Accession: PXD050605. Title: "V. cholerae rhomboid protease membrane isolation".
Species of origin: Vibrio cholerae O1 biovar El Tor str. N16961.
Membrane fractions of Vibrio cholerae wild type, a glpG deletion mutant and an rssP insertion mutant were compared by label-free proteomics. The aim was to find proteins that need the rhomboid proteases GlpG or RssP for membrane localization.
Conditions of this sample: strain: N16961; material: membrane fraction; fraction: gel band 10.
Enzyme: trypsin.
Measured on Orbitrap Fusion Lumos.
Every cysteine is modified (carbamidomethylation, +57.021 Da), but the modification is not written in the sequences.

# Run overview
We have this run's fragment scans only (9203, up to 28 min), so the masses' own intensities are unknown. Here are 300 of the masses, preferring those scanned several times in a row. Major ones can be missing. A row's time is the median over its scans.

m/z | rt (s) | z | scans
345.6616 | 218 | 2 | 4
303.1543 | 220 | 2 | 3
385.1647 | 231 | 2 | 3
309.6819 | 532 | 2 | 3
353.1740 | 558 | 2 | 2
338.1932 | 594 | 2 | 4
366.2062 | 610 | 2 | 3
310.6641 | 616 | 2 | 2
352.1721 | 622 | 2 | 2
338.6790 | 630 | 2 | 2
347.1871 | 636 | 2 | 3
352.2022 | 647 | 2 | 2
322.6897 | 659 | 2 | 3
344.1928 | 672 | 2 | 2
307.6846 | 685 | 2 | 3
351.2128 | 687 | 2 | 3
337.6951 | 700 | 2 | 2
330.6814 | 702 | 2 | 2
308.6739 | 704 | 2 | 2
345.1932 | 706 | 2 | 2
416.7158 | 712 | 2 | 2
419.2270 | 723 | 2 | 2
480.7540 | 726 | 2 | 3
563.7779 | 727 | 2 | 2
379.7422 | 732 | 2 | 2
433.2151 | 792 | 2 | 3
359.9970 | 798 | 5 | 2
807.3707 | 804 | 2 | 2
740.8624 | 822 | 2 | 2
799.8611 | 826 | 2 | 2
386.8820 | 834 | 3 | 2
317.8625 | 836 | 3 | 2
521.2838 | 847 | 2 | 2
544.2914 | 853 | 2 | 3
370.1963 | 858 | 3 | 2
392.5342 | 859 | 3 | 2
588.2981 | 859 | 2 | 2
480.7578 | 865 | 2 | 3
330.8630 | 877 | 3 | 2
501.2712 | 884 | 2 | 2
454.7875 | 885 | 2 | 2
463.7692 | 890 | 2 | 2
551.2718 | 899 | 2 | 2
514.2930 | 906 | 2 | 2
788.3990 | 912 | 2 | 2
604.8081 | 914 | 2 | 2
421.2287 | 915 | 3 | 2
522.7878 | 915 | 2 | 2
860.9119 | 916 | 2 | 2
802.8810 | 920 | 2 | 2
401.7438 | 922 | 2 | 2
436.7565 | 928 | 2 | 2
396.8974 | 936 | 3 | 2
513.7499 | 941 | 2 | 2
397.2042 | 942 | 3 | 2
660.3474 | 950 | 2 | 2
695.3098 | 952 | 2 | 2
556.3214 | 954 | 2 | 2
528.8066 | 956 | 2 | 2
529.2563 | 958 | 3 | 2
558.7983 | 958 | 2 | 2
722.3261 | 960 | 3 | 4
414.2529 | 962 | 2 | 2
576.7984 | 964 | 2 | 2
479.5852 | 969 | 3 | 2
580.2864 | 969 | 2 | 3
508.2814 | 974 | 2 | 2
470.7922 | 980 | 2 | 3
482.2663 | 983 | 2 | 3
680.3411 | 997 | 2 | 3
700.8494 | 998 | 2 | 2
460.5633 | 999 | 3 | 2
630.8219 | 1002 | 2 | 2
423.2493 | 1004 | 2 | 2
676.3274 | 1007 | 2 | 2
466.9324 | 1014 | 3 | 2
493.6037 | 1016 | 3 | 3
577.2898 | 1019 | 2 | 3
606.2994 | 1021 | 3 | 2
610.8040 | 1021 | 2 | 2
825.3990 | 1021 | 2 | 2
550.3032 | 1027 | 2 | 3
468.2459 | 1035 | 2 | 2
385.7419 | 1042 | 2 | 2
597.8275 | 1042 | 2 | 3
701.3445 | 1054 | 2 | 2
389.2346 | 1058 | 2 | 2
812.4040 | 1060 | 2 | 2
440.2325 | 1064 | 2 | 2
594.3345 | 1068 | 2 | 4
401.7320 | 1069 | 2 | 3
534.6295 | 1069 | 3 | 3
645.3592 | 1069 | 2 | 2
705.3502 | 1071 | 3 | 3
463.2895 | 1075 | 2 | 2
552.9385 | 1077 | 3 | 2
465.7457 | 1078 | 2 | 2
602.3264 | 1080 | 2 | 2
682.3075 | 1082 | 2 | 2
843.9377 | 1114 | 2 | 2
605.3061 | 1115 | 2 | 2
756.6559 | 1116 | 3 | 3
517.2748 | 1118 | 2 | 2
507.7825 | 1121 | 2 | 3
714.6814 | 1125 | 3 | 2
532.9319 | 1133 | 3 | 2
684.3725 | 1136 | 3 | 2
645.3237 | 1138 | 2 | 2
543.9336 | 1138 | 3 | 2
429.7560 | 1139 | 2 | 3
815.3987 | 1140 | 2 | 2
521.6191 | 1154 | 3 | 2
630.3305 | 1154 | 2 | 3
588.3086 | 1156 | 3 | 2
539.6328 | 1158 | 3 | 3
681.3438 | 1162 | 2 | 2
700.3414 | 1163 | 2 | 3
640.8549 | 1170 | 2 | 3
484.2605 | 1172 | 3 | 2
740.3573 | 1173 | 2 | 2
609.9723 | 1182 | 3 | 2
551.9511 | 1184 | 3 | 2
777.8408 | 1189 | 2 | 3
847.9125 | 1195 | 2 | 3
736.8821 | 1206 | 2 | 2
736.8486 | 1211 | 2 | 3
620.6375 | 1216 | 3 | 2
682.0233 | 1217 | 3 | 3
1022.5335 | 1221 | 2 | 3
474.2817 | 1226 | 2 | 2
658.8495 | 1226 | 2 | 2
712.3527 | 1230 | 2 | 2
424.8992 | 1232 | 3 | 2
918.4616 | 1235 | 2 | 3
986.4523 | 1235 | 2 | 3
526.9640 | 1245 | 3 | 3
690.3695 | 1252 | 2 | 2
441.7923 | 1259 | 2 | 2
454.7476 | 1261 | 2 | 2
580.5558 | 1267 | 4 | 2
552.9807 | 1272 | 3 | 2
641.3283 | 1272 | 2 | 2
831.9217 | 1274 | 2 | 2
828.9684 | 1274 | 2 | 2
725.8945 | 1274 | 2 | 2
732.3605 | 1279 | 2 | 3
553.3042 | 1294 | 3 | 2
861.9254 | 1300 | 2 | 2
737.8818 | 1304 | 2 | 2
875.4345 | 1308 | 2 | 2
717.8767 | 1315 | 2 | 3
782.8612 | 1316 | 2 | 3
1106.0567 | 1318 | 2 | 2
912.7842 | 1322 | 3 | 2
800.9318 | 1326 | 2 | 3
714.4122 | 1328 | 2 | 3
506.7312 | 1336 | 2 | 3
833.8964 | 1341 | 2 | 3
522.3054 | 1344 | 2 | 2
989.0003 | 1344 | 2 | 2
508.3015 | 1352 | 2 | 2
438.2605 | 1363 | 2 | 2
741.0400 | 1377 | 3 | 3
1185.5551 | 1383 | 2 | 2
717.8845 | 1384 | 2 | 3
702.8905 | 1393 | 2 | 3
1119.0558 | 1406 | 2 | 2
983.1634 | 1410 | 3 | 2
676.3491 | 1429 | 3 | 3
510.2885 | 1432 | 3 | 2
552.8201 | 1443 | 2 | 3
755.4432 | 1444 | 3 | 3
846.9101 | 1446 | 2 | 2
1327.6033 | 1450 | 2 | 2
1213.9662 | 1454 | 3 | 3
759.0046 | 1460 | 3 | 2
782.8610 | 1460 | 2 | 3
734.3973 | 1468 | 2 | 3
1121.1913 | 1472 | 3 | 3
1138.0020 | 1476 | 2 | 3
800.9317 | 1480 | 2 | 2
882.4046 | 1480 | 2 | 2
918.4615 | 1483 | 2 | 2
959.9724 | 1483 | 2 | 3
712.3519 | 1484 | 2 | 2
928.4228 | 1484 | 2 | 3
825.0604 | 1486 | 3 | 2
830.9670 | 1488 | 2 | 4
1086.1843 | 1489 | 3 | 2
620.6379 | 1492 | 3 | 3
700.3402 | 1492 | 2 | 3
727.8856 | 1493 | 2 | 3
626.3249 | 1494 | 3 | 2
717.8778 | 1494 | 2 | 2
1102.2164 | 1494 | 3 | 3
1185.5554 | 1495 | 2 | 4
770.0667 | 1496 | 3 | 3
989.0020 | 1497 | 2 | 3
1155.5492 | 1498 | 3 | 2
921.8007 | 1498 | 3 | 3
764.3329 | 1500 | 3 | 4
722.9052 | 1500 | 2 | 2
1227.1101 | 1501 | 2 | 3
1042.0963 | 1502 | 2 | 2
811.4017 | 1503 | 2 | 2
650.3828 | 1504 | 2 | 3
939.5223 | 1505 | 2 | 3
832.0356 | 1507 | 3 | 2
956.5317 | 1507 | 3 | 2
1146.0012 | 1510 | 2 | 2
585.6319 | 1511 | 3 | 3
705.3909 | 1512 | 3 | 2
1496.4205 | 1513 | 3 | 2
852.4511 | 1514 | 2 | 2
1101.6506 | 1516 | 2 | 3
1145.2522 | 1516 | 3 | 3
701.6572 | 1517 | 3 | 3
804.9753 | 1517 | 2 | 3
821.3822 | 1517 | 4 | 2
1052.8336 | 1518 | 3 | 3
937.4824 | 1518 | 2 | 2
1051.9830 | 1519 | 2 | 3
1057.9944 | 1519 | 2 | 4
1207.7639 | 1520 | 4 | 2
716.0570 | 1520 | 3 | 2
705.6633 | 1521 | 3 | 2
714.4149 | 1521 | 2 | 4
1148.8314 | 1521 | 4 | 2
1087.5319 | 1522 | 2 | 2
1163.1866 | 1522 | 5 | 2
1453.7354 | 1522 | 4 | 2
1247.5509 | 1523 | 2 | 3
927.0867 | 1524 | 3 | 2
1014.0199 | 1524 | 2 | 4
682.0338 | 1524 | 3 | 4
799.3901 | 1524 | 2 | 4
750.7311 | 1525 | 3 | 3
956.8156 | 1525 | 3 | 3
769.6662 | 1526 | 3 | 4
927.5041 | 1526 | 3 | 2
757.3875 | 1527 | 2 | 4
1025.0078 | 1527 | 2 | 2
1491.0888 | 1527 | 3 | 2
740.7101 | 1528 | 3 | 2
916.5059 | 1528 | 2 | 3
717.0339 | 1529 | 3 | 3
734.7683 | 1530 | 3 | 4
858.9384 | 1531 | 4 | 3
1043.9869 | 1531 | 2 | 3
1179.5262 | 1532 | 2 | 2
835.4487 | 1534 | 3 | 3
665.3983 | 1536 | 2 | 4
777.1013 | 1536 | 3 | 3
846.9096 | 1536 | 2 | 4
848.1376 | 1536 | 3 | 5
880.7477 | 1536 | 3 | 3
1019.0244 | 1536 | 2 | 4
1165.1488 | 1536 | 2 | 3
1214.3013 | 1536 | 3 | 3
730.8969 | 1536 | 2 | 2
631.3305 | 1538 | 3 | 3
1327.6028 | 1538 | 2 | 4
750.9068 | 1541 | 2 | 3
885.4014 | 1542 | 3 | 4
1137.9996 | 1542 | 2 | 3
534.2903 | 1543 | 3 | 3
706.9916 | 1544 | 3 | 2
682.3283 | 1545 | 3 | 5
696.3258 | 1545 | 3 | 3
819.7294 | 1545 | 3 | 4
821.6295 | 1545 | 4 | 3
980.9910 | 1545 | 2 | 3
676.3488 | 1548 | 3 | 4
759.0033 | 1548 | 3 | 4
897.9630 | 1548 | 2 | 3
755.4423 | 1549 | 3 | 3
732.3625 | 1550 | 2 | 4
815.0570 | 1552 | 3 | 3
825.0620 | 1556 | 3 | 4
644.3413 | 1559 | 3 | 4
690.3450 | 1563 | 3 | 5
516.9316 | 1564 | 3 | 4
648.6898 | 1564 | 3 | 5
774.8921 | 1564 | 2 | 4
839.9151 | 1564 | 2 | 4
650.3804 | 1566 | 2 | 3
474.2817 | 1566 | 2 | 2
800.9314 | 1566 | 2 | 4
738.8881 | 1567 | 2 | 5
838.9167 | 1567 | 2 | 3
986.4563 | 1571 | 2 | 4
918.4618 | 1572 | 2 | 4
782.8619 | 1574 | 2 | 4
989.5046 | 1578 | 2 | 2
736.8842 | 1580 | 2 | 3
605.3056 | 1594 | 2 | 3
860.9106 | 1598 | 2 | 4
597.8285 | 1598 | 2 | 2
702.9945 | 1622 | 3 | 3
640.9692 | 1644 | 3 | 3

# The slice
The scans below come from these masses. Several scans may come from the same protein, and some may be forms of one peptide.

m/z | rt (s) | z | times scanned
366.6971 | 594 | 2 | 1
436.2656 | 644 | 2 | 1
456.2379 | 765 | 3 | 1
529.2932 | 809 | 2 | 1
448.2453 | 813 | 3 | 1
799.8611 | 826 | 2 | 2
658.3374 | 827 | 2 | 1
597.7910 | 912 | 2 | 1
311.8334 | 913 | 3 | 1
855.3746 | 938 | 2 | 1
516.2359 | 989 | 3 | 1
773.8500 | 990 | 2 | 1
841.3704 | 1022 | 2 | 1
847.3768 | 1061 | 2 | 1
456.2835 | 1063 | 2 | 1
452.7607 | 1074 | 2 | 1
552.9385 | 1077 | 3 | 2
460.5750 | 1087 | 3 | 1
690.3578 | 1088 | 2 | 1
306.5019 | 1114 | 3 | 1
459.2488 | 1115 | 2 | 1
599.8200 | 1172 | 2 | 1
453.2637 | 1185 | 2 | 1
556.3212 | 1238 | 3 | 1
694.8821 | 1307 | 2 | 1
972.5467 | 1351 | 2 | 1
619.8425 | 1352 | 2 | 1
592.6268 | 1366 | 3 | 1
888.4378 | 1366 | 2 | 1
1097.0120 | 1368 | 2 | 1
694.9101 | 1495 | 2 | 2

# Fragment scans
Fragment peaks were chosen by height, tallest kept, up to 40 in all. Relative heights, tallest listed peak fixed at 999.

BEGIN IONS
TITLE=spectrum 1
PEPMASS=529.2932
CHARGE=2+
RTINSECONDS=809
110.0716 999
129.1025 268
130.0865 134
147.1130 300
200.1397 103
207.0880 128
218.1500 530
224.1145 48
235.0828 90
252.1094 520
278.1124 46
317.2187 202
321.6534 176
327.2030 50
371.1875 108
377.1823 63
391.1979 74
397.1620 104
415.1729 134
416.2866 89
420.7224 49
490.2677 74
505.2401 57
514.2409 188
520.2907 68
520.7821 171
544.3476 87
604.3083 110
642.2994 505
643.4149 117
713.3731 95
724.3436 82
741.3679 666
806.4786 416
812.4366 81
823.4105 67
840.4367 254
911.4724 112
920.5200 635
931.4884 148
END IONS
Proposed peptides:
1) HNYVQVVAK [99%]
Protein: Lipoprotein (VC_0973, Q9KTC9)
Explained peaks: 110.0716 (imm. H); 741.3679 (b6); 920.5200 (y8); 218.1500 (y2); 252.1094 (b2); 642.2994 (b5); 806.4786 (y7); 147.1130 (y1); 129.1025 (y1-H2O); 840.4367 (b7); 317.2187 (y3); 514.2409 (b4); 321.6534 (b5++); 520.7821 (prec-NH3++); 130.0865 (y1-NH3); 415.1729 (b3); 643.4149 (y6); 911.4724 (b8); 371.1875 (b6++); 397.1620 (b3-H2O); 200.1397 (y2-H2O); 713.3731 (a6); 235.0828 (b2-NH3); 416.2866 (y4); 544.3476 (y5); 724.3436 (b6-NH3); 812.4366 (a7); 391.1979 (int. YVQ); 490.2677 (int. YVQV); 520.2907 (prec-H2O++); 823.4105 (b7-NH3); 377.1823 (int. NYV); 505.2401 (int. NYVQ); 327.2030 (int. VQV); 420.7224 (b7++); 224.1145 (a2); 278.1124 (int. NY)

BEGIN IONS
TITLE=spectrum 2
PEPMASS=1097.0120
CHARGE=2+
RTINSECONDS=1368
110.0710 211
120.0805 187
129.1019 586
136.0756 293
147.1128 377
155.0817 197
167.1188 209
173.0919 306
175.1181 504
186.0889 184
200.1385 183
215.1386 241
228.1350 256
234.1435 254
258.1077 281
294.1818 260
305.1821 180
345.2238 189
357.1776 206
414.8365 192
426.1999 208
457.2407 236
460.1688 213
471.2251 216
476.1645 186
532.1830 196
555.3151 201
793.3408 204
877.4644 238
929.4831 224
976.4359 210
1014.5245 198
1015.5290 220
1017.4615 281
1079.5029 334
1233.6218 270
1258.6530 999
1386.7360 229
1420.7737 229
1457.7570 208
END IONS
Proposed peptides:
1) AEGVNIENSYVDMNVTYFK [90%]
Protein: Lipoprotein (VC_0973, Q9KTC9)
Explained peaks: 129.1019 (y1-H2O); 147.1128 (y1); 173.0919 (a2); 136.0756 (imm. Y); 1017.4615 (y8); 258.1077 (b3); 294.1818 (y2); 457.2407 (y3); 471.2251 (b5); 357.1776 (b4); 120.0805 (imm. F)

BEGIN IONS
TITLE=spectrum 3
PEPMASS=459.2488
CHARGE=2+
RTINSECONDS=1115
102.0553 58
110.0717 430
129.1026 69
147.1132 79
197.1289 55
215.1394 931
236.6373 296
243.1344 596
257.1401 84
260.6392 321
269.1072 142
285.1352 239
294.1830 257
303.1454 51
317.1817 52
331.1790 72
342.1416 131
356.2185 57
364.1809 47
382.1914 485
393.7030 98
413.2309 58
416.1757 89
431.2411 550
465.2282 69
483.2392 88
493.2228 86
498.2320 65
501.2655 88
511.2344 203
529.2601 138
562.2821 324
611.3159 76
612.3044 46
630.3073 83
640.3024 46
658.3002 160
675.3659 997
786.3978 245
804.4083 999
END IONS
Proposed peptides:
1) IELMHFK [99%]
Protein: Protein phosphatase CheZ (cheZ, A5F6J8)
Explained peaks: 804.4083 (y6); 675.3659 (y5); 215.1394 (a2); 243.1344 (b2); 431.2411 (y3); 382.1914 (int. LMH); 110.0717 (imm. H); 562.2821 (y4); 294.1830 (y2); 786.3978 (y6-H2O); 285.1352 (int. HF); 511.2344 (int. ELMH); 269.1072 (int. MH); 529.2601 (int. LMHF); 393.7030 (y6-H2O++); 416.1757 (int. MHF); 257.1401 (int. HF-CO); 147.1132 (y1); 129.1026 (y1-H2O); 102.0553 (imm. E); 413.2309 (y3-H2O); 356.2185 (b3)

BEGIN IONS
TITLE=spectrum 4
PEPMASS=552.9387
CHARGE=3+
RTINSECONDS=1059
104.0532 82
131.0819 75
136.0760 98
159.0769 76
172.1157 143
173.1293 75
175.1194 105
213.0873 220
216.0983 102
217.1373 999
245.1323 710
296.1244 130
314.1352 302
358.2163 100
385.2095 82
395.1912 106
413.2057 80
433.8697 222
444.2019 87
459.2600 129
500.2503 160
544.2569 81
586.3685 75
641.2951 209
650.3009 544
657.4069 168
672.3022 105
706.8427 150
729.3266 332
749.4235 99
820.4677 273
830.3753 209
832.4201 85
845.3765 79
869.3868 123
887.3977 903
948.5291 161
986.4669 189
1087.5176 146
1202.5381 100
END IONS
Proposed peptides:
1) MLLPDTVGTGGDSHTR [99%]
Protein: Aconitate hydratase B (VC_0604, Q9KUB8)
Explained peaks: 217.1373 (a2); 887.3977 (y9); 245.1323 (b2); 650.3009 (y13++); 729.3266 (y7); 314.1352 (int. PDT); 433.8697 (y13+++); 213.0873 (int. PD); 830.3753 (y8); 641.2951 (y13-H2O++); 986.4669 (y10); 706.8427 (y14++); 1087.5176 (y11); 296.1244 (int. PDT-H2O); 869.3868 (y9-H2O); 175.1194 (y1); 672.3022 (y6); 1202.5381 (y12); 358.2163 (b3); 444.2019 (y9++); 104.0532 (imm. M); 544.2569 (y11++); 413.2057 (int. PDTV)
Probable co-eluting peptide: SAGAYAQLVAR, 2+, precursor 553.80. Ions: 159.0769 (b2); 216.0983 (b3); 586.3685 (y5); 657.4069 (y6); 820.4677 (y7); 948.5291 (y9)

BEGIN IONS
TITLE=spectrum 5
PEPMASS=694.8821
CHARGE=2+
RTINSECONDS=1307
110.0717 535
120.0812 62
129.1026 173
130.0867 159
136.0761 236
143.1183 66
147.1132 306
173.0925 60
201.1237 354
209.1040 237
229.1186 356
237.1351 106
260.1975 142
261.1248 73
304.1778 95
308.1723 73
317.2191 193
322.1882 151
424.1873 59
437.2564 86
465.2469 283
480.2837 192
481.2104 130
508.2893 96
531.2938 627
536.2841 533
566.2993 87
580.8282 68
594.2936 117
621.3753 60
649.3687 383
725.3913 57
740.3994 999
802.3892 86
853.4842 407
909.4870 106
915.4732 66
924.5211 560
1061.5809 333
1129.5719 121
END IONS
Proposed peptides:
1) DLVHAIPYYGIK [99%]
Protein: Aconitate hydratase B (VC_0604, Q9KUB8)
Explained peaks: 740.3994 (y6); 531.2938 (y9++); 924.5211 (y8); 110.0717 (imm. H); 536.2841 (b5); 853.4842 (y7); 649.3687 (b6); 229.1186 (b2); 201.1237 (a2); 1061.5809 (y9); 147.1132 (y1); 465.2469 (b4); 209.1040 (int. HA); 136.0761 (imm. Y); 317.2191 (y3); 480.2837 (y4); 129.1026 (y1-H2O); 130.0867 (y1-NH3); 322.1882 (int. HAI); 260.1975 (y2); 481.2104 (int. PYYG); 1129.5719 (b10); 594.2936 (int. PYYGI); 237.1351 (int. VH); 909.4870 (b8); 508.2893 (a5); 261.1248 (int. PY); 308.1723 (int. VHA); 580.8282 (y10++); 621.3753 (a6); 424.1873 (int. PYY)

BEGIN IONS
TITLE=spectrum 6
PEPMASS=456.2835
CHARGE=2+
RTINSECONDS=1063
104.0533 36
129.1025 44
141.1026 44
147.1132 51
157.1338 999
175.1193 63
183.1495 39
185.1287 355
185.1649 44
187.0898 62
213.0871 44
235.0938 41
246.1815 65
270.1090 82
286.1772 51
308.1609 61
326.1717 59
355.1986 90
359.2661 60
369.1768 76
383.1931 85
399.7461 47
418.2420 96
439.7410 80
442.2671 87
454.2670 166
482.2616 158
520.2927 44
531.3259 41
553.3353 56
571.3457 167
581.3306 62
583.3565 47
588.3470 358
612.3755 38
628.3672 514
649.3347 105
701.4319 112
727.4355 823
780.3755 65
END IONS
Proposed peptides:
1) AIVGPDIVK [99%]
Protein: Lipoprotein (VC_0973, Q9KTC9)
Explained peaks: 157.1338 (a2); 727.4355 (y7); 628.3672 (y6); 185.1287 (b2); 571.3457 (y5); 383.1931 (int. GPDI); 270.1090 (int. GPD); 369.1768 (int. VGPD); 246.1815 (y2); 359.2661 (y3); 326.1717 (int. PDI); 553.3353 (y5-H2O); 286.1772 (y5++); 147.1132 (y1); 129.1025 (y1-H2O); 213.0871 (int. PD)
Probable co-eluting peptide: NPLGLSGVR, 2+, precursor 456.77. Ions: 175.1193 (y1); 418.2420 (y4); 531.3259 (y5); 588.3470 (y6); 701.4319 (y7)

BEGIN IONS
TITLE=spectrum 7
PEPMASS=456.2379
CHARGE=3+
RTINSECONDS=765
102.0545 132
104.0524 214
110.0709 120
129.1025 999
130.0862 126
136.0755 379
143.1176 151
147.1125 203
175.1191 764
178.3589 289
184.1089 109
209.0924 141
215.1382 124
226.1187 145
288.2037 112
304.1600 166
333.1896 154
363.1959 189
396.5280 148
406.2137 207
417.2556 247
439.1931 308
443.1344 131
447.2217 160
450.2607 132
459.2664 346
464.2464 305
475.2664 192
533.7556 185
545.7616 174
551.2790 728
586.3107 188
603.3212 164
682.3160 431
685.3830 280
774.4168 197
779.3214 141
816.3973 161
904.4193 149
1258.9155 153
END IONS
Proposed peptides:
1) VADKATVMSTSTR [99%]
Protein: Aconitate hydratase B (VC_0604, Q9KUB8)
Explained peaks: 175.1191 (y1); 551.2790 (y5); 682.3160 (y6); 464.2464 (y4); 685.3830 (b7); 104.0524 (imm. M); 363.1959 (y3); 586.3107 (b6); 447.2217 (y4-NH3); 143.1176 (a2)

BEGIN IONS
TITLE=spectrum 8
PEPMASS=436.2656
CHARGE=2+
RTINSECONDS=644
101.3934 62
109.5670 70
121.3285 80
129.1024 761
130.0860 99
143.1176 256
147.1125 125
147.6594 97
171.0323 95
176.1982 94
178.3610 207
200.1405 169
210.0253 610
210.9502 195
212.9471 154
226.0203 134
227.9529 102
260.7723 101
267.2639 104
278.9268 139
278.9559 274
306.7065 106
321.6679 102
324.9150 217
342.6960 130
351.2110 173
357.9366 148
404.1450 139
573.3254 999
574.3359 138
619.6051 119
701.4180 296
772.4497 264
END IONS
Proposed peptides: none found

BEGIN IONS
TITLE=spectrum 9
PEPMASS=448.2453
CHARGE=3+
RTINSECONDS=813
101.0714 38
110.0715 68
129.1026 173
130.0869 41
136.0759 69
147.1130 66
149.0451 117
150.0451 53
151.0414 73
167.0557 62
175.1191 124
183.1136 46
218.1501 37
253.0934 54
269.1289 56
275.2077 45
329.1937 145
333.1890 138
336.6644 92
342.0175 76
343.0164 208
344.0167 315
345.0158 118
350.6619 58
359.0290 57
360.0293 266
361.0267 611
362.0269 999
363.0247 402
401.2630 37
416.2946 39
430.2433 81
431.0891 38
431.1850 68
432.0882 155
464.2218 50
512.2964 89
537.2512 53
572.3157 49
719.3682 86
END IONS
Compared with scan 1, the neutral mass is about 285.14 Da heavier. Shared peaks include that scan's y1, y2 and y4. Shifted by that mass, divided by the ion's charge: that scan's b2 to 537.2512 (b4 here), b5++ to 464.2218 (b7++ here).
Proposed peptides:
1) ERHNYVQVVAK [90%]
Protein: Lipoprotein (VC_0973, Q9KTC9)
Explained peaks: 129.1026 (y1-H2O); 136.0759 (imm. Y); 110.0715 (imm. H); 147.1130 (y1); 350.6619 (b5++); 269.1289 (b4++); 537.2512 (b4); 464.2218 (b7++); 130.0869 (y1-NH3); 416.2946 (y4); 101.0714 (imm. Q); 218.1501 (y2)

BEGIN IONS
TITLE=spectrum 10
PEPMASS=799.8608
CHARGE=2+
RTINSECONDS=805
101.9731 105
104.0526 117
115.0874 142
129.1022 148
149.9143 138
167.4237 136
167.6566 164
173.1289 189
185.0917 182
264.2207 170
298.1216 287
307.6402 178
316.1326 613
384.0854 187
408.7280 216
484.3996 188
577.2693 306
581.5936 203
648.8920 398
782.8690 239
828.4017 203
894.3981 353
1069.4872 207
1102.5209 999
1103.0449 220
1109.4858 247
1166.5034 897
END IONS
Proposed peptides:
1) MTTVGSQDTTGPM(+15.99)TR [90%]
Protein: Aconitate hydratase B (VC_0604, Q9KUB8)
Explained peaks: 1166.5034 (y11); 316.1326 (b3-H2O); 894.3981 (y8); 577.2693 (b6); 1109.4858 (y10); 104.0526 (imm. M)

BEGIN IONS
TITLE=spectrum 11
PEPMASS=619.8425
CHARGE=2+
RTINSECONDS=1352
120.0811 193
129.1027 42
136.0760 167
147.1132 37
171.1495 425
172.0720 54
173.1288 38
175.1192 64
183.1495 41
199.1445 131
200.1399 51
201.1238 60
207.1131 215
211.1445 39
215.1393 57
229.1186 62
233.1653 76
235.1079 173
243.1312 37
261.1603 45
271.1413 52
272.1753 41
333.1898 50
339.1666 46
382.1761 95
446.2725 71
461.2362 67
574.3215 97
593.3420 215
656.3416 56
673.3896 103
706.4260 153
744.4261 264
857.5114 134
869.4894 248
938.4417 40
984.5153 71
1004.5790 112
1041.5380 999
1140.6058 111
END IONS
Proposed peptides:
1) AYFLAVINEAK [99%]
Protein: Lipoprotein (VC_0973, Q9KTC9)
Explained peaks: 744.4261 (y7); 207.1131 (a2); 120.0811 (imm. F); 235.1079 (b2); 136.0760 (imm. Y); 857.5114 (y8); 1004.5790 (y9); 673.3896 (y6); 574.3215 (y5); 382.1761 (b3); 461.2362 (y4); 201.1238 (y2-NH3); 200.1399 (y2-H2O); 129.1027 (y1-H2O); 147.1132 (y1)
Probable co-eluting peptide: VVGDYLFLTGR, 2+, precursor 620.34. Ions: 175.1192 (y1); 199.1445 (b2); 333.1898 (y3); 446.2725 (y4); 593.3420 (y5); 706.4260 (y6); 869.4894 (y7); 984.5153 (y8); 1041.5380 (y9); 1140.6058 (y10)

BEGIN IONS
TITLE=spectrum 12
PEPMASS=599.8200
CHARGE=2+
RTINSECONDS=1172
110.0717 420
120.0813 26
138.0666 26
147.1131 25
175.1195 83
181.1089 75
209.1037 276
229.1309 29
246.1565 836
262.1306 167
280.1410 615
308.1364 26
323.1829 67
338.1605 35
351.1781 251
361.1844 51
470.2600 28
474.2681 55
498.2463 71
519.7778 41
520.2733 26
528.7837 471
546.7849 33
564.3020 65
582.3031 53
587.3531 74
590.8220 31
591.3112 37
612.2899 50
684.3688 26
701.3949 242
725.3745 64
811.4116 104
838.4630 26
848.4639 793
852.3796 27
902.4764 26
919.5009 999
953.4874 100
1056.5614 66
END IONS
Proposed peptides:
1) AAHAFNLLDAR [99%]
Protein: Glycine--tRNA ligase alpha subunit (glyQ, Q9KVW7)
Explained peaks: 919.5009 (y8); 246.1565 (y2); 848.4639 (y7); 280.1410 (b3); 528.7837 (y9++); 110.0717 (imm. H); 209.1037 (int. AH); 351.1781 (b4); 701.3949 (y6); 262.1306 (b3-H2O); 953.4874 (b9); 175.1195 (y1); 181.1089 (int. AH-CO); 587.3531 (y5); 498.2463 (b5); 323.1829 (a4); 1056.5614 (y9); 564.3020 (y10++); 725.3745 (b7); 474.2681 (y4); 361.1844 (y3); 612.2899 (b6); 519.7778 (y9-H2O++); 591.3112 (prec-NH3++); 590.8220 (prec-H2O++); 229.1309 (y2-NH3); 902.4764 (y8-NH3); 684.3688 (y6-NH3); 120.0813 (imm. F); 838.4630 (b8); 520.2733 (y9-NH3++)

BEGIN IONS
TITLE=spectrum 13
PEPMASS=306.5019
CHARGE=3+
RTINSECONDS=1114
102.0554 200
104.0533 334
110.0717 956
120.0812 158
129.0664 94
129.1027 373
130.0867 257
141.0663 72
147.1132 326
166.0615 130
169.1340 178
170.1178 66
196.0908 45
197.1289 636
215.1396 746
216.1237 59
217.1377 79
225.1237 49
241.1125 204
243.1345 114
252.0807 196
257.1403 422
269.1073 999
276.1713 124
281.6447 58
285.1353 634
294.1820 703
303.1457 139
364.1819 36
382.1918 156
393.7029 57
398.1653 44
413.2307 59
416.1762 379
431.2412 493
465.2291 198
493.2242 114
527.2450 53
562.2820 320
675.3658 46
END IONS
Same neutral mass as scan 3, at another charge and at about the same time. Shared peaks include scan 3's b2, y1, y2, y3, y4 and y5.
Proposed peptides:
1) IELMHFK [99%]
Protein: Protein phosphatase CheZ (cheZ, A5F6J8)
Explained peaks: 269.1073 (int. MH); 110.0717 (imm. H); 215.1396 (a2); 294.1820 (y2); 285.1353 (int. HF); 431.2412 (y3); 257.1403 (int. HF-CO); 416.1762 (int. MHF); 129.1027 (y1-H2O); 104.0533 (imm. M); 147.1132 (y1); 562.2820 (y4); 130.0867 (y1-NH3); 241.1125 (int. MH-CO); 102.0554 (imm. E); 120.0812 (imm. F); 382.1918 (int. LMH); 276.1713 (y2-H2O); 243.1345 (b2); 216.1237 (y3++); 413.2307 (y3-H2O); 281.6447 (y4++); 393.7029 (y6-H2O++); 225.1237 (b2-H2O); 675.3658 (y5)

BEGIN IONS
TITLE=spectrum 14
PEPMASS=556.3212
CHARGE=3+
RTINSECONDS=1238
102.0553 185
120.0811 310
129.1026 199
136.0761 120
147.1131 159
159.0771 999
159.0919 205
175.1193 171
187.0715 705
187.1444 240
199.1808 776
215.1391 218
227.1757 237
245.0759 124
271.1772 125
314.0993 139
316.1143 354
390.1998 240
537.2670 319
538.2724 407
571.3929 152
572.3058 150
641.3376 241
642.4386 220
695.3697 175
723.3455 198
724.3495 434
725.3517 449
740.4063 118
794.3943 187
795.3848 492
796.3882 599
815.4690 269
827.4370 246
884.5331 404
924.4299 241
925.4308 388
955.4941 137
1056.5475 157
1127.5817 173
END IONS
Proposed peptides:
1) LITIVATQSVSELHR [99%]
Protein: HPt domain-containing protein (VC_1080, Q9KT25)
Explained peaks: 199.1808 (a2); 827.4370 (y7); 641.3376 (y5); 227.1757 (b2); 102.0553 (imm. E); 1127.5817 (y10); 175.1193 (y1); 1056.5475 (y9); 955.4941 (y8); 740.4063 (y6)

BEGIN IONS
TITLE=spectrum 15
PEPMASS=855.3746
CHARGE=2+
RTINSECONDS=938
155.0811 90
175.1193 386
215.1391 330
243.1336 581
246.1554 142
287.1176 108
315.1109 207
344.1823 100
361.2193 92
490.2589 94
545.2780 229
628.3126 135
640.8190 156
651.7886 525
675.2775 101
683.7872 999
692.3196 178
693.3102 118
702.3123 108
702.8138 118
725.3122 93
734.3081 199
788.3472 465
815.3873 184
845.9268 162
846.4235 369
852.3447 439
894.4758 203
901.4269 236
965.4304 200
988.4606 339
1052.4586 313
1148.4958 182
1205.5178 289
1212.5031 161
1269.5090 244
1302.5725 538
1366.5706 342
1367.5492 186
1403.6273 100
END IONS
Proposed peptides:
1) IETPGCSLCM(+15.99)GNQAR [99%]
Protein: Aconitate hydratase B (VC_0604, Q9KUB8)
Explained peaks: 683.7872 (y12++); 243.1336 (b2); 1302.5725 (y12-CH4SO); 651.7886 (y12-CH4SO++); 788.3472 (y7-CH4SO); 852.3447 (y7); 175.1193 (y1); 1366.5706 (y12); 988.4606 (y9-CH4SO); 215.1391 (a2); 1052.4586 (y9); 1205.5178 (y11-CH4SO); 1269.5090 (y11); 901.4269 (y8-CH4SO); 545.2780 (y5); 315.1109 (int. PGC); 965.4304 (y8); 734.3081 (y13++); 1148.4958 (y10-CH4SO); 692.3196 (y6); 1212.5031 (y10); 246.1554 (y2); 628.3126 (y6-CH4SO); 702.8138 (y13-CH4SO++ isotope); 702.3123 (y13-CH4SO++); 675.2775 (y6-NH3); 344.1823 (b3); 725.3122 (y13-H2O++); 155.0811 (int. PG)

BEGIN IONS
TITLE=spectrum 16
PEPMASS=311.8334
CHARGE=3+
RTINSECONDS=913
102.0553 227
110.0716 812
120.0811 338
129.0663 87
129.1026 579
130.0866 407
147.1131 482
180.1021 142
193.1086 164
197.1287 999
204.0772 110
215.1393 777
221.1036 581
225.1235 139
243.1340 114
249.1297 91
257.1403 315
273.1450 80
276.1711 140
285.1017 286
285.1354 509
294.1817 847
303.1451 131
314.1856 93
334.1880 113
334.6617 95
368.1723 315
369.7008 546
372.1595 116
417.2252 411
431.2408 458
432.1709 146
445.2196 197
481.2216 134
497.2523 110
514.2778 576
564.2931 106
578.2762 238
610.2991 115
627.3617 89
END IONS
Against scan 13, this peptide measures about 15.99 Da heavier. The peaks in common include that scan's b2, y1, y2 and y3. Shifted by that mass: that scan's y4 to 578.2762.
Proposed peptides:
1) IELM(+15.99)HFK [99%]
Protein: Protein phosphatase CheZ (cheZ, A5F6J8)
Explained peaks: 294.1817 (y2); 110.0716 (imm. H); 215.1393 (a2); 129.1026 (y1-H2O); 514.2778 (y4-CH4SO); 147.1131 (y1); 431.2408 (y3); 130.0866 (y1-NH3); 120.0811 (imm. F); 578.2762 (y4); 102.0553 (imm. E); 432.1709 (int. M(+15.99)HF); 276.1711 (y2-H2O); 225.1235 (b2-H2O); 243.1340 (b2); 627.3617 (y5-CH4SO)

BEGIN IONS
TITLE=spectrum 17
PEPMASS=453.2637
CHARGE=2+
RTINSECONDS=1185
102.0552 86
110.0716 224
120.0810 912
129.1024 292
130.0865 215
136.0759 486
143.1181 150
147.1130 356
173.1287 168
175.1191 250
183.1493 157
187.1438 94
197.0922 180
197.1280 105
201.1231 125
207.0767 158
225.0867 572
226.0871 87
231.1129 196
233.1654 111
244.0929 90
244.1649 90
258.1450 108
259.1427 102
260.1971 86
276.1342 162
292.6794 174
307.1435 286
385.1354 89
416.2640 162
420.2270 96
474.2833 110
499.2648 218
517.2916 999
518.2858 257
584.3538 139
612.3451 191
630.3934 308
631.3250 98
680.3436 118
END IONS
Proposed peptides:
1) AGFLTAVAR [90%]
Protein: Aconitate hydratase B (VC_0604, Q9KUB8)
Explained peaks: 120.0810 (imm. F); 630.3934 (y6); 175.1191 (y1); 276.1342 (b3); 416.2640 (y4)

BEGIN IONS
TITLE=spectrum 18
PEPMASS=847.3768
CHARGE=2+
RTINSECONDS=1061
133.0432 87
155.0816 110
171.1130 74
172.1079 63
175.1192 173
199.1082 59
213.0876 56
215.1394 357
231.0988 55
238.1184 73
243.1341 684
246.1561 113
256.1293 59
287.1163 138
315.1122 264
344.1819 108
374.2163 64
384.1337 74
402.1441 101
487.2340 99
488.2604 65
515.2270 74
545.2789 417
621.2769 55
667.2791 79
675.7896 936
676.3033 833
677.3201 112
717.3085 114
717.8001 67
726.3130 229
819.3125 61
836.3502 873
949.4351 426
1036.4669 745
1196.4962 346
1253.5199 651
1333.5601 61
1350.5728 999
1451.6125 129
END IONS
Relative to scan 15, this peptide measures about 16.00 Da lighter. Recurring here: that scan's b2, b3, y1, y2 and y5. Moved by the same mass: scan 15's y7 to 836.3502, y8 to 949.4351, y9 to 1036.4669, y10 to 1196.4962, y11 to 1253.5199.
Proposed peptides:
1) IETPGCSLCMGNQAR [99%]
Protein: Aconitate hydratase B (VC_0604, Q9KUB8)
Explained peaks: 1350.5728 (y12); 675.7896 (y12++); 836.3502 (y7); 1036.4669 (y9); 243.1341 (b2); 1253.5199 (y11); 949.4351 (y8); 545.2789 (y5); 215.1394 (a2); 1196.4962 (y10); 315.1122 (int. PGC); 726.3130 (y13++); 175.1192 (y1); 1451.6125 (y13); 717.3085 (y13-H2O++); 246.1561 (y2); 155.0816 (int. PG); 344.1819 (b3); 402.1441 (int. PGCS); 133.0432 (imm. C(cam)); 667.2791 (y12-NH3++); 515.2270 (int. PGCSL); 171.1130 (int. TP-CO); 238.1184 (int. TPG-H2O); 717.8001 (y13-NH3++); 488.2604 (y4); 374.2163 (y3); 199.1082 (int. TP); 256.1293 (int. TPG); 213.0876 (int. ET-H2O); 231.0988 (int. ET)

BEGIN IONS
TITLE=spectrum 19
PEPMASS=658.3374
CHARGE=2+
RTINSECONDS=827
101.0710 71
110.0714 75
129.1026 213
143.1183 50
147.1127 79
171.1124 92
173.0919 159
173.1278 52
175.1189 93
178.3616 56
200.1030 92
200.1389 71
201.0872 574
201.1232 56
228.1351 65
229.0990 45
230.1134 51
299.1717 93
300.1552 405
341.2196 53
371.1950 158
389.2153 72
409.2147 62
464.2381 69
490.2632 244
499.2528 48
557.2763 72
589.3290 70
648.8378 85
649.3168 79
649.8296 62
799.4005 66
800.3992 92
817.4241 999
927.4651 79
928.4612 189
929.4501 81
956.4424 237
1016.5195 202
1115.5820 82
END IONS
Proposed peptides:
1) AEVAQPMVTQNK [99%]
Protein: Lipoprotein (VC_0973, Q9KTC9)
Explained peaks: 817.4241 (y7); 201.0872 (b2); 300.1552 (b3); 490.2632 (y4); 129.1026 (y1-H2O); 1016.5195 (y9); 928.4612 (y8-NH3); 173.0919 (a2); 371.1950 (b4); 299.1717 (int. VAQ); 200.1030 (int. AQ); 171.1124 (int. VA); 800.3992 (y7-NH3); 1115.5820 (y10); 927.4651 (b9); 147.1127 (y1); 557.2763 (int. PMVTQ); 389.2153 (y3); 101.0710 (imm. Q); 589.3290 (y5); 464.2381 (y8-H2O++); 409.2147 (y7++); 649.8296 (prec-NH3++); 201.1232 (int. VT); 173.1278 (int. VT-CO); 230.1134 (int. TQ); 143.1183 (int. VA-CO); 499.2528 (b5); 229.0990 (int. PM)

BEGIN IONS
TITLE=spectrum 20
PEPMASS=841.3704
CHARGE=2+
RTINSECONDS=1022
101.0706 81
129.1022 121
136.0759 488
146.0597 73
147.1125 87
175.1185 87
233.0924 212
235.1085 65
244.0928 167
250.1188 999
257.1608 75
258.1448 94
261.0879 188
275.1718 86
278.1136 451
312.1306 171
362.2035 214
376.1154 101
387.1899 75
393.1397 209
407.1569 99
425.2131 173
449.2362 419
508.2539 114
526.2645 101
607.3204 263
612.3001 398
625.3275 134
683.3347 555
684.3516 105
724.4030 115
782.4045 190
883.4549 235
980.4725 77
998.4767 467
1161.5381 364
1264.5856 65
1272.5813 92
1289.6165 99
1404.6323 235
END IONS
Proposed peptides:
1) NYDQYDTVAYSSQK [99%]
Protein: Lipoprotein (VC_0973, Q9KTC9)
Explained peaks: 250.1188 (a2); 683.3347 (y6); 136.0759 (imm. Y); 998.4767 (y9); 278.1136 (b2); 449.2362 (y4); 612.3001 (y5); 1161.5381 (y10); 883.4549 (y8); 1404.6323 (y12); 362.2035 (y3); 393.1397 (b3); 782.4045 (y7); 261.0879 (b2-NH3); 244.0928 (int. DQ); 129.1022 (y1-H2O); 376.1154 (b3-NH3); 407.1569 (int. YDQ); 1289.6165 (y11); 258.1448 (y2-NH3); 1272.5813 (y11-NH3); 147.1125 (y1); 275.1718 (y2); 101.0706 (imm. Q); 980.4725 (y9-H2O); 387.1899 (int. DTVA); 257.1608 (y2-H2O); 235.1085 (int. AY)

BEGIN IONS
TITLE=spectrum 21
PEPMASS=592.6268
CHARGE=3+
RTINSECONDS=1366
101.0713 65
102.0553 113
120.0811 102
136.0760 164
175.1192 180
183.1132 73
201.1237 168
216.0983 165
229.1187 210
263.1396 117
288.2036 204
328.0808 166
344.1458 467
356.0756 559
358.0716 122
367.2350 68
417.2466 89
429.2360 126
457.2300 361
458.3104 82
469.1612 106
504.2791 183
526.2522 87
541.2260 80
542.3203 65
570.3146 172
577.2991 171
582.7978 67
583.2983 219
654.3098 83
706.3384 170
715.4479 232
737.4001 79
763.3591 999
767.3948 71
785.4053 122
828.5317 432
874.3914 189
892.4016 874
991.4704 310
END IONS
Proposed peptides:
1) IDDLLSQVEGDSSELR [99%]
Protein: Protein phosphatase CheZ (cheZ, A5F6J8)
Explained peaks: 763.3591 (y7); 892.4016 (y8); 344.1458 (b3); 457.2300 (b4); 991.4704 (y9); 229.1187 (b2); 288.2036 (y2); 874.3914 (y8-H2O); 504.2791 (y4); 175.1192 (y1); 570.3146 (b5); 706.3384 (y6); 201.1237 (a2); 216.0983 (int. SQ); 429.2360 (a4); 785.4053 (b7); 102.0553 (imm. E); 417.2466 (y3); 767.3948 (b7-H2O); 101.0713 (imm. Q); 542.3203 (a5)

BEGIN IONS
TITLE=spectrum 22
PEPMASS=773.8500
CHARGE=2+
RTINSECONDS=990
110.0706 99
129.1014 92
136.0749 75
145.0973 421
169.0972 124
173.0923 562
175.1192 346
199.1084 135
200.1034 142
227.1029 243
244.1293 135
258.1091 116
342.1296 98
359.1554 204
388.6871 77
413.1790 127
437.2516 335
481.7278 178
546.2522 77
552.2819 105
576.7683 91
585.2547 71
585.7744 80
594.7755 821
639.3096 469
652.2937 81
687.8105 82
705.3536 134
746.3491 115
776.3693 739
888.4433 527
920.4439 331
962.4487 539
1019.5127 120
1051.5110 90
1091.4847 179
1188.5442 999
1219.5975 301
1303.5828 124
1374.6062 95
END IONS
Proposed peptides:
1) TAADPEWHSDYVR [99%]
Protein: HPt domain-containing protein (VC_1080, Q9KT25)
Explained peaks: 1188.5442 (y9); 594.7755 (y9++); 776.3693 (y6); 173.0923 (b2); 962.4487 (y7); 639.3096 (y5); 145.0973 (a2); 175.1192 (y1); 437.2516 (y3); 227.1029 (int. PE); 359.1554 (b4); 1091.4847 (y8); 481.7278 (y7++); 244.1293 (b3); 199.1084 (int. PE-CO); 413.1790 (int. PEW); 1303.5828 (y10); 258.1091 (int. AAD); 552.2819 (y4); 110.0706 (imm. H); 342.1296 (int. DPE); 1374.6062 (y11); 687.8105 (y11++); 652.2937 (y10++); 585.7744 (y9-H2O++); 546.2522 (y8++); 388.6871 (y6++); 136.0749 (imm. Y); 585.2547 (b6)

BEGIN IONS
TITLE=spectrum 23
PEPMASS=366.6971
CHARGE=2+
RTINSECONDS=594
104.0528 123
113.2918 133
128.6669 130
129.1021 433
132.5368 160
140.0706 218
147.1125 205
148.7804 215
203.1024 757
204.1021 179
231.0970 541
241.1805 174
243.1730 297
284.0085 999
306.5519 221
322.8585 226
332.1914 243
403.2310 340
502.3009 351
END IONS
Proposed peptides:
1) TEVAANK [99%]
Protein: Protein phosphatase CheZ (cheZ, A5F6J8)
Explained peaks: 203.1024 (a2); 231.0970 (b2); 129.1021 (y1-H2O); 502.3009 (y5); 403.2310 (y4); 332.1914 (y3); 147.1125 (y1)

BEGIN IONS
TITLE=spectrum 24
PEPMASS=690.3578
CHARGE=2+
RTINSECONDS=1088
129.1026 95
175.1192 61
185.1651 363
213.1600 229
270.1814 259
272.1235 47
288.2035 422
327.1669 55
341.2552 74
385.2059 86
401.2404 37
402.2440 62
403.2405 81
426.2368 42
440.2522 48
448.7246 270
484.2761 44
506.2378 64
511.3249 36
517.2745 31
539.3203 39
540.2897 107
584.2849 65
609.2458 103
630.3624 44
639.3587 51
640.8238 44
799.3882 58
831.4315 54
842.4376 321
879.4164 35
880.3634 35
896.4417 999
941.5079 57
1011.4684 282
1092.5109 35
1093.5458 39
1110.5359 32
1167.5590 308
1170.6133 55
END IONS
Proposed peptides:
1) VLGVDPCVHDIR [99%]
Protein: Glycine--tRNA ligase alpha subunit (glyQ, Q9KVW7)
Explained peaks: 896.4417 (y7); 288.2035 (y2); 185.1651 (a2); 1167.5590 (y10); 1011.4684 (y8); 448.7246 (y7++); 270.1814 (b3); 213.1600 (b2); 540.2897 (y4); 609.2458 (int. PCVHD); 385.2059 (int. LGVD); 584.2849 (y10++); 506.2378 (y8++); 175.1192 (y1); 799.3882 (y6); 639.3587 (y5); 272.1235 (int. GVD); 640.8238 (y11++); 484.2761 (b5); 1092.5109 (b10); 879.4164 (y7-NH3); 1110.5359 (y9)
Probable co-eluting peptide: LPTQVPDIGQANK, 2+, precursor 690.88. Ions: 440.2522 (b4); 517.2745 (y5); 539.3203 (b5); 630.3624 (y6); 842.4376 (y8); 941.5079 (y9); 1170.6133 (y11)

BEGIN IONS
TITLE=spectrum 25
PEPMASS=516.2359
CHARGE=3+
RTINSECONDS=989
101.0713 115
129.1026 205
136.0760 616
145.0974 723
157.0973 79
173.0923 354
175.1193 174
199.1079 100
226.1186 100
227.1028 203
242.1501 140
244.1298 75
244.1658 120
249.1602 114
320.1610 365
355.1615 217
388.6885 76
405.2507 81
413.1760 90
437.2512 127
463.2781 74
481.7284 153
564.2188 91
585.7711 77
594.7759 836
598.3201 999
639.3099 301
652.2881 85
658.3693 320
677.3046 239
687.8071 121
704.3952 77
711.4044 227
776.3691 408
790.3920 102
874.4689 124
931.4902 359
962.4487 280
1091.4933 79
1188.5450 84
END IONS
The same neutral mass as scan 22, at another charge and at about the same time. Shared peaks include scan 22's y6++, y7, y7++, y8, y9, y9++, y10++ and y11++.
Proposed peptides:
1) TAADPEWHSDYVR [99%]
Protein: HPt domain-containing protein (VC_1080, Q9KT25)
Explained peaks: 594.7759 (y9++); 145.0974 (a2); 136.0760 (imm. Y); 776.3691 (y6); 320.1610 (y5++); 173.0923 (b2); 639.3099 (y5); 962.4487 (y7); 355.1615 (int. AADP); 227.1028 (int. PE); 175.1193 (y1); 481.7284 (y7++); 437.2512 (y3); 687.8071 (y11++); 226.1186 (b3-H2O); 199.1079 (int. PE-CO); 652.2881 (y10++); 1188.5450 (y9); 1091.4933 (y8); 585.7711 (y9-H2O++); 388.6885 (y6++); 244.1298 (b3)

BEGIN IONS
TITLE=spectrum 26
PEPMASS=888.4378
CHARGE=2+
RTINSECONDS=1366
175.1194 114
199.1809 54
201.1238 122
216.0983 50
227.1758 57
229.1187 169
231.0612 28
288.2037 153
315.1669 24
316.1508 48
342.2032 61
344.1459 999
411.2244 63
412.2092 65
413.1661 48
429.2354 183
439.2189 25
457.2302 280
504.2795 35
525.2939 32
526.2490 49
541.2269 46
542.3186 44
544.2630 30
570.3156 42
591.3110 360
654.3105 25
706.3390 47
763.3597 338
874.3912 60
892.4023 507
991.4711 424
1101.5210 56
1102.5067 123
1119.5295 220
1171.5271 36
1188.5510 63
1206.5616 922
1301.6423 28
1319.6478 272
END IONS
Same neutral mass as scan 21, at another charge and at about the same time. Recurring here: scan 21's b5, y1, y2, y4, y6, y7, y8 and y9.
Proposed peptides:
1) IDDLLSQVEGDSSELR [99%]
Protein: Protein phosphatase CheZ (cheZ, A5F6J8)
Explained peaks: 344.1459 (b3); 1206.5616 (y11); 892.4023 (y8); 991.4711 (y9); 591.3110 (y5); 763.3597 (y7); 457.2302 (b4); 1319.6478 (y12); 1119.5295 (y10); 429.2354 (a4); 229.1187 (b2); 288.2037 (y2); 1102.5067 (y10-NH3); 201.1238 (a2); 175.1194 (y1); 1188.5510 (y11-H2O); 342.2032 (int. DLL); 874.3912 (y8-H2O); 227.1758 (int. LL); 1101.5210 (y10-H2O); 199.1809 (int. LL-CO); 216.0983 (int. SQ); 316.1508 (a3); 706.3390 (y6); 542.3186 (a5); 570.3156 (b5); 504.2795 (y4); 231.0612 (int. DD); 1301.6423 (y12-H2O); 439.2189 (b4-H2O); 315.1669 (int. SQV)

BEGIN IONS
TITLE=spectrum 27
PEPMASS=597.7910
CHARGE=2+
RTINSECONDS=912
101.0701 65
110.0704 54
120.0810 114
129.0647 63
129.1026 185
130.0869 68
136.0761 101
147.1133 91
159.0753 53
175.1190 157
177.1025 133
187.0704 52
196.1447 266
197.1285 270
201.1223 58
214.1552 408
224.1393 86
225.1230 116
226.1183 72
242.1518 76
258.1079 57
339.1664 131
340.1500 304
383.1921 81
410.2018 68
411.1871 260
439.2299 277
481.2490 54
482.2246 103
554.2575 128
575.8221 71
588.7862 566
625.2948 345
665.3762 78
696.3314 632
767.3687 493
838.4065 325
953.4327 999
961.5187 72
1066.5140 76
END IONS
Proposed peptides:
1) QIDAAAADTYR [99%]
Protein: Aconitate hydratase B (VC_0604, Q9KUB8)
Explained peaks: 953.4327 (y9); 696.3314 (y6); 588.7862 (prec-H2O++); 767.3687 (y7); 214.1552 (a2); 625.2948 (y5); 838.4065 (y8); 340.1500 (b3-NH3); 439.2299 (y3); 411.1871 (b4-NH3); 175.1190 (y1); 339.1664 (b3-H2O); 554.2575 (y4); 225.1230 (b2-NH3); 482.2246 (b5-NH3); 136.0761 (imm. Y); 224.1393 (b2-H2O); 1066.5140 (y10); 242.1518 (b2); 410.2018 (b4-H2O); 101.0701 (a1); 258.1079 (int. DAA); 159.0753 (int. DA-CO); 187.0704 (int. DA)

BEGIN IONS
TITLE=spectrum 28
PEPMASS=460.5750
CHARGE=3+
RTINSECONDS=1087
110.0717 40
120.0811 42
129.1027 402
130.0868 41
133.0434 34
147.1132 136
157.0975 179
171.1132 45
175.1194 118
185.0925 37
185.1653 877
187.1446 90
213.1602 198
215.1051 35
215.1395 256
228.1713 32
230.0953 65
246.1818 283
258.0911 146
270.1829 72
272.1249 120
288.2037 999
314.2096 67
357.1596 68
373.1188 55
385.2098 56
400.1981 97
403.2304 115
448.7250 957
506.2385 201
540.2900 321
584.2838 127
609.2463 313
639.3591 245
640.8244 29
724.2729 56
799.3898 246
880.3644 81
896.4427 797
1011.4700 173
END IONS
Same neutral mass as scan 24, at another charge and at about the same time. Recurring here: scan 24's y5, y6, y7, y7++, y8, y8++, y10++ and y11++.
Proposed peptides:
1) VLGVDPCVHDIR [99%]
Protein: Glycine--tRNA ligase alpha subunit (glyQ, Q9KVW7)
Explained peaks: 288.2037 (y2); 448.7250 (y7++); 185.1653 (a2); 896.4427 (y7); 129.1027 (int. GV-CO); 540.2900 (y4); 609.2463 (int. PCVHD); 799.3898 (y6); 639.3591 (y5); 506.2385 (y8++); 213.1602 (b2); 157.0975 (int. GV); 1011.4700 (y8); 258.0911 (int. PC); 584.2838 (y10++); 272.1249 (int. GVD); 175.1194 (y1); 403.2304 (y3); 400.1981 (y6++); 270.1829 (b3); 357.1596 (int. PCV); 230.0953 (int. PC-CO); 385.2098 (int. LGVD); 373.1188 (int. DPC); 171.1132 (int. LG); 110.0717 (imm. H); 215.1051 (int. VD); 133.0434 (imm. C(cam)); 640.8244 (y11++)

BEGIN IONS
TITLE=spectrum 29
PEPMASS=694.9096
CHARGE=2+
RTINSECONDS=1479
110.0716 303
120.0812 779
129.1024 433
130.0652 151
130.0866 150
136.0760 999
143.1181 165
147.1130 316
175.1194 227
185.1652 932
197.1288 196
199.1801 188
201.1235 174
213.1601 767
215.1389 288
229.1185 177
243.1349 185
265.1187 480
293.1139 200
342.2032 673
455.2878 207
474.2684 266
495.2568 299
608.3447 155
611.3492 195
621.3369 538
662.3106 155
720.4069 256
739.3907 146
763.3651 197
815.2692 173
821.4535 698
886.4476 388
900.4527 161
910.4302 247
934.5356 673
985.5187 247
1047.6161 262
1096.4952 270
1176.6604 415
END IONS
Proposed peptides:
1) LVEILTVFGAAQK [99%]
Protein: Protein phosphatase CheZ (cheZ, A5F6J8)
Explained peaks: 185.1652 (a2); 120.0812 (imm. F); 213.1601 (b2); 821.4535 (y8); 342.2032 (b3); 934.5356 (y9); 621.3369 (y6); 129.1024 (y1-H2O); 1176.6604 (y11); 147.1130 (y1); 215.1389 (int. LT); 474.2684 (y5); 1047.6161 (y10); 720.4069 (y7); 455.2878 (b4); 197.1288 (int. LT-H2O); 243.1349 (int. EI); 229.1185 (int. VE); 201.1235 (int. TV); 130.0866 (y1-NH3)

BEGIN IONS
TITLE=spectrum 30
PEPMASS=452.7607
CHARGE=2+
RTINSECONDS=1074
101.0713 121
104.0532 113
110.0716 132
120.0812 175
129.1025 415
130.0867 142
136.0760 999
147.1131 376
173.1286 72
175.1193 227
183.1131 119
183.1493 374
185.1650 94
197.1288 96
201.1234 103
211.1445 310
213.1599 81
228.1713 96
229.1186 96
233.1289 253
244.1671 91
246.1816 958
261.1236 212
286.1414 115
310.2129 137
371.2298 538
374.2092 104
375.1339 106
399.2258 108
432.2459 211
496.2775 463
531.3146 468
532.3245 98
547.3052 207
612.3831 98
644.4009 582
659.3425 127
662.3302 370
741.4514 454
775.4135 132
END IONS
Proposed peptides:
1) YPLVADVK [99%]
Protein: Thioredoxin peroxidase (VC_0731, Q9KTZ9)
Explained peaks: 136.0760 (imm. Y); 246.1816 (y2); 644.4009 (y6); 371.2298 (y7++); 531.3146 (y5); 496.2775 (int. PLVAD); 741.4514 (y7); 129.1025 (y1-H2O); 147.1131 (y1); 183.1493 (int. PL-CO); 211.1445 (int. PL); 233.1289 (a2); 261.1236 (b2); 432.2459 (y4); 130.0867 (y1-NH3); 310.2129 (int. PLV); 659.3425 (b6); 286.1414 (int. VAD); 399.2258 (int. LVAD); 374.2092 (b3); 228.1713 (y2-H2O); 185.1650 (int. LV-CO); 213.1599 (int. LV)

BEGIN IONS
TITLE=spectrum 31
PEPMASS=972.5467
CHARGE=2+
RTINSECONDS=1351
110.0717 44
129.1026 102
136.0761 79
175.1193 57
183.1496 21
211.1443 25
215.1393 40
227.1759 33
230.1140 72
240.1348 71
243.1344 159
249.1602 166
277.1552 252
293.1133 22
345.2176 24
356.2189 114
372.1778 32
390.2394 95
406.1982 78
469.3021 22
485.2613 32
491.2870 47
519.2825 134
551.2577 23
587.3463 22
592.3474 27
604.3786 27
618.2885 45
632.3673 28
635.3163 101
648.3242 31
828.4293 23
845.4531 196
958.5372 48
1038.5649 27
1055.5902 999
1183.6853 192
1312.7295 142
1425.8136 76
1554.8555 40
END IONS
Proposed peptides:
1) YLLELEKPLPLPAYER [99%]
Protein: Glycine--tRNA ligase alpha subunit (glyQ, Q9KVW7)
Explained peaks: 1055.5902 (y9); 277.1552 (b2); 845.4531 (y7); 1183.6853 (y10); 249.1602 (a2); 243.1344 (int. LE); 1312.7295 (y11); 519.2825 (b4); 356.2189 (int. LLE); 635.3163 (y5); 390.2394 (b3); 136.0761 (imm. Y); 1425.8136 (y12); 175.1193 (y1); 958.5372 (y8); 491.2870 (a4); 618.2885 (y5-NH3); 215.1393 (int. LE-CO); 1554.8555 (y13); 227.1759 (int. LL); 372.1778 (int. ELE); 485.2613 (int. LELE); 632.3673 (b5); 592.3474 (y10++); 1038.5649 (y9-NH3); 211.1443 (int. PL); 828.4293 (y7-NH3); 293.1133 (int. YE); 469.3021 (int. LLEL); 183.1496 (int. PL-CO)

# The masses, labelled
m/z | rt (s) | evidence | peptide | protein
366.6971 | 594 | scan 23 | TEVAANK | cheZ
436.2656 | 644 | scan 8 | unknown | -
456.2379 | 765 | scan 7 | VADKATVMSTSTR | Aconitate hydratase B (Q9KUB8)
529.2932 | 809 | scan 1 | HNYVQVVAK | Lipoprotein (Q9KTC9)
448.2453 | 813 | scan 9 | ERHNYVQVVAK | Lipoprotein (Q9KTC9)
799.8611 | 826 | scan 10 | MTTVGSQDTTGPM(+15.99)TR | Aconitate hydratase B (Q9KUB8)
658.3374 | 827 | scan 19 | AEVAQPMVTQNK | Lipoprotein (Q9KTC9)
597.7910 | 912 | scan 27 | QIDAAAADTYR | Aconitate hydratase B (Q9KUB8)
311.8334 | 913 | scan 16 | IELM(+15.99)HFK | cheZ
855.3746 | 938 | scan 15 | IETPGCSLCM(+15.99)GNQAR | Aconitate hydratase B (Q9KUB8)
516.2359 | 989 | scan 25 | TAADPEWHSDYVR | HPt domain-containing protein (Q9KT25)
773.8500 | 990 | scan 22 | TAADPEWHSDYVR | HPt domain-containing protein (Q9KT25)
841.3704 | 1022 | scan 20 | NYDQYDTVAYSSQK | Lipoprotein (Q9KTC9)
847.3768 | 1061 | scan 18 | IETPGCSLCMGNQAR | Aconitate hydratase B (Q9KUB8)
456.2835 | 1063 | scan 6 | AIVGPDIVK | Lipoprotein (Q9KTC9)
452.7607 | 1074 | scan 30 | YPLVADVK | Thioredoxin peroxidase (Q9KTZ9)
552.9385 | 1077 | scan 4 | MLLPDTVGTGGDSHTR | Aconitate hydratase B (Q9KUB8)
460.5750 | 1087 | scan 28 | VLGVDPCVHDIR | glyQ
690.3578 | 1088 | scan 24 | VLGVDPCVHDIR | glyQ
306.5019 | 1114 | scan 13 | IELMHFK | cheZ
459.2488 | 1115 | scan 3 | IELMHFK | cheZ
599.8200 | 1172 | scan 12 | AAHAFNLLDAR | glyQ
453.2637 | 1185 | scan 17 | AGFLTAVAR | Aconitate hydratase B (Q9KUB8)
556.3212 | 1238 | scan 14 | LITIVATQSVSELHR | HPt domain-containing protein (Q9KT25)
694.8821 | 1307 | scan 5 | DLVHAIPYYGIK | Aconitate hydratase B (Q9KUB8)
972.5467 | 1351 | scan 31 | YLLELEKPLPLPAYER | glyQ
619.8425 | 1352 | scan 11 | AYFLAVINEAK | Lipoprotein (Q9KTC9)
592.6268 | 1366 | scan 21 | IDDLLSQVEGDSSELR | cheZ
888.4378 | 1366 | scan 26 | IDDLLSQVEGDSSELR | cheZ
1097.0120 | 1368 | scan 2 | AEGVNIENSYVDMNVTYFK | Lipoprotein (Q9KTC9)
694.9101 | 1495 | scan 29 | LVEILTVFGAAQK | cheZ

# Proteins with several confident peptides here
- Scans 1, 2, 6, 9, 11, 19 and 20: 7 peptides of Lipoprotein (VC_0973, Q9KTC9). These scans cover residues 38-48, 56-64, 76-108, 168-178 and 232-243 of its 271 residues.
- Scans 3, 13, 16, 21, 23, 26 and 29: 4 peptides of Protein phosphatase CheZ (cheZ, A5F6J8). These scans cover residues 83-89, 123-129, 135-150 and 184-196 of its 239 residues.
- Scans 4, 5, 7, 10, 15, 17, 18 and 27: 7 peptides of Aconitate hydratase B (VC_0604, Q9KUB8). These scans cover residues 65-73, 408-422, 486-501, 548-559, 764-791 and 832-842 of its 865 residues.
- Scans 12, 24, 28 and 31: 3 peptides of Glycine--tRNA ligase alpha subunit (glyQ, Q9KVW7). These scans cover residues 104-115, 232-247 and 251-261 of its 305 residues.
- Scans 14, 22 and 25: 2 peptides of HPt domain-containing protein (VC_1080, Q9KT25). These scans cover residues 39-53 and 81-93 of its 121 residues.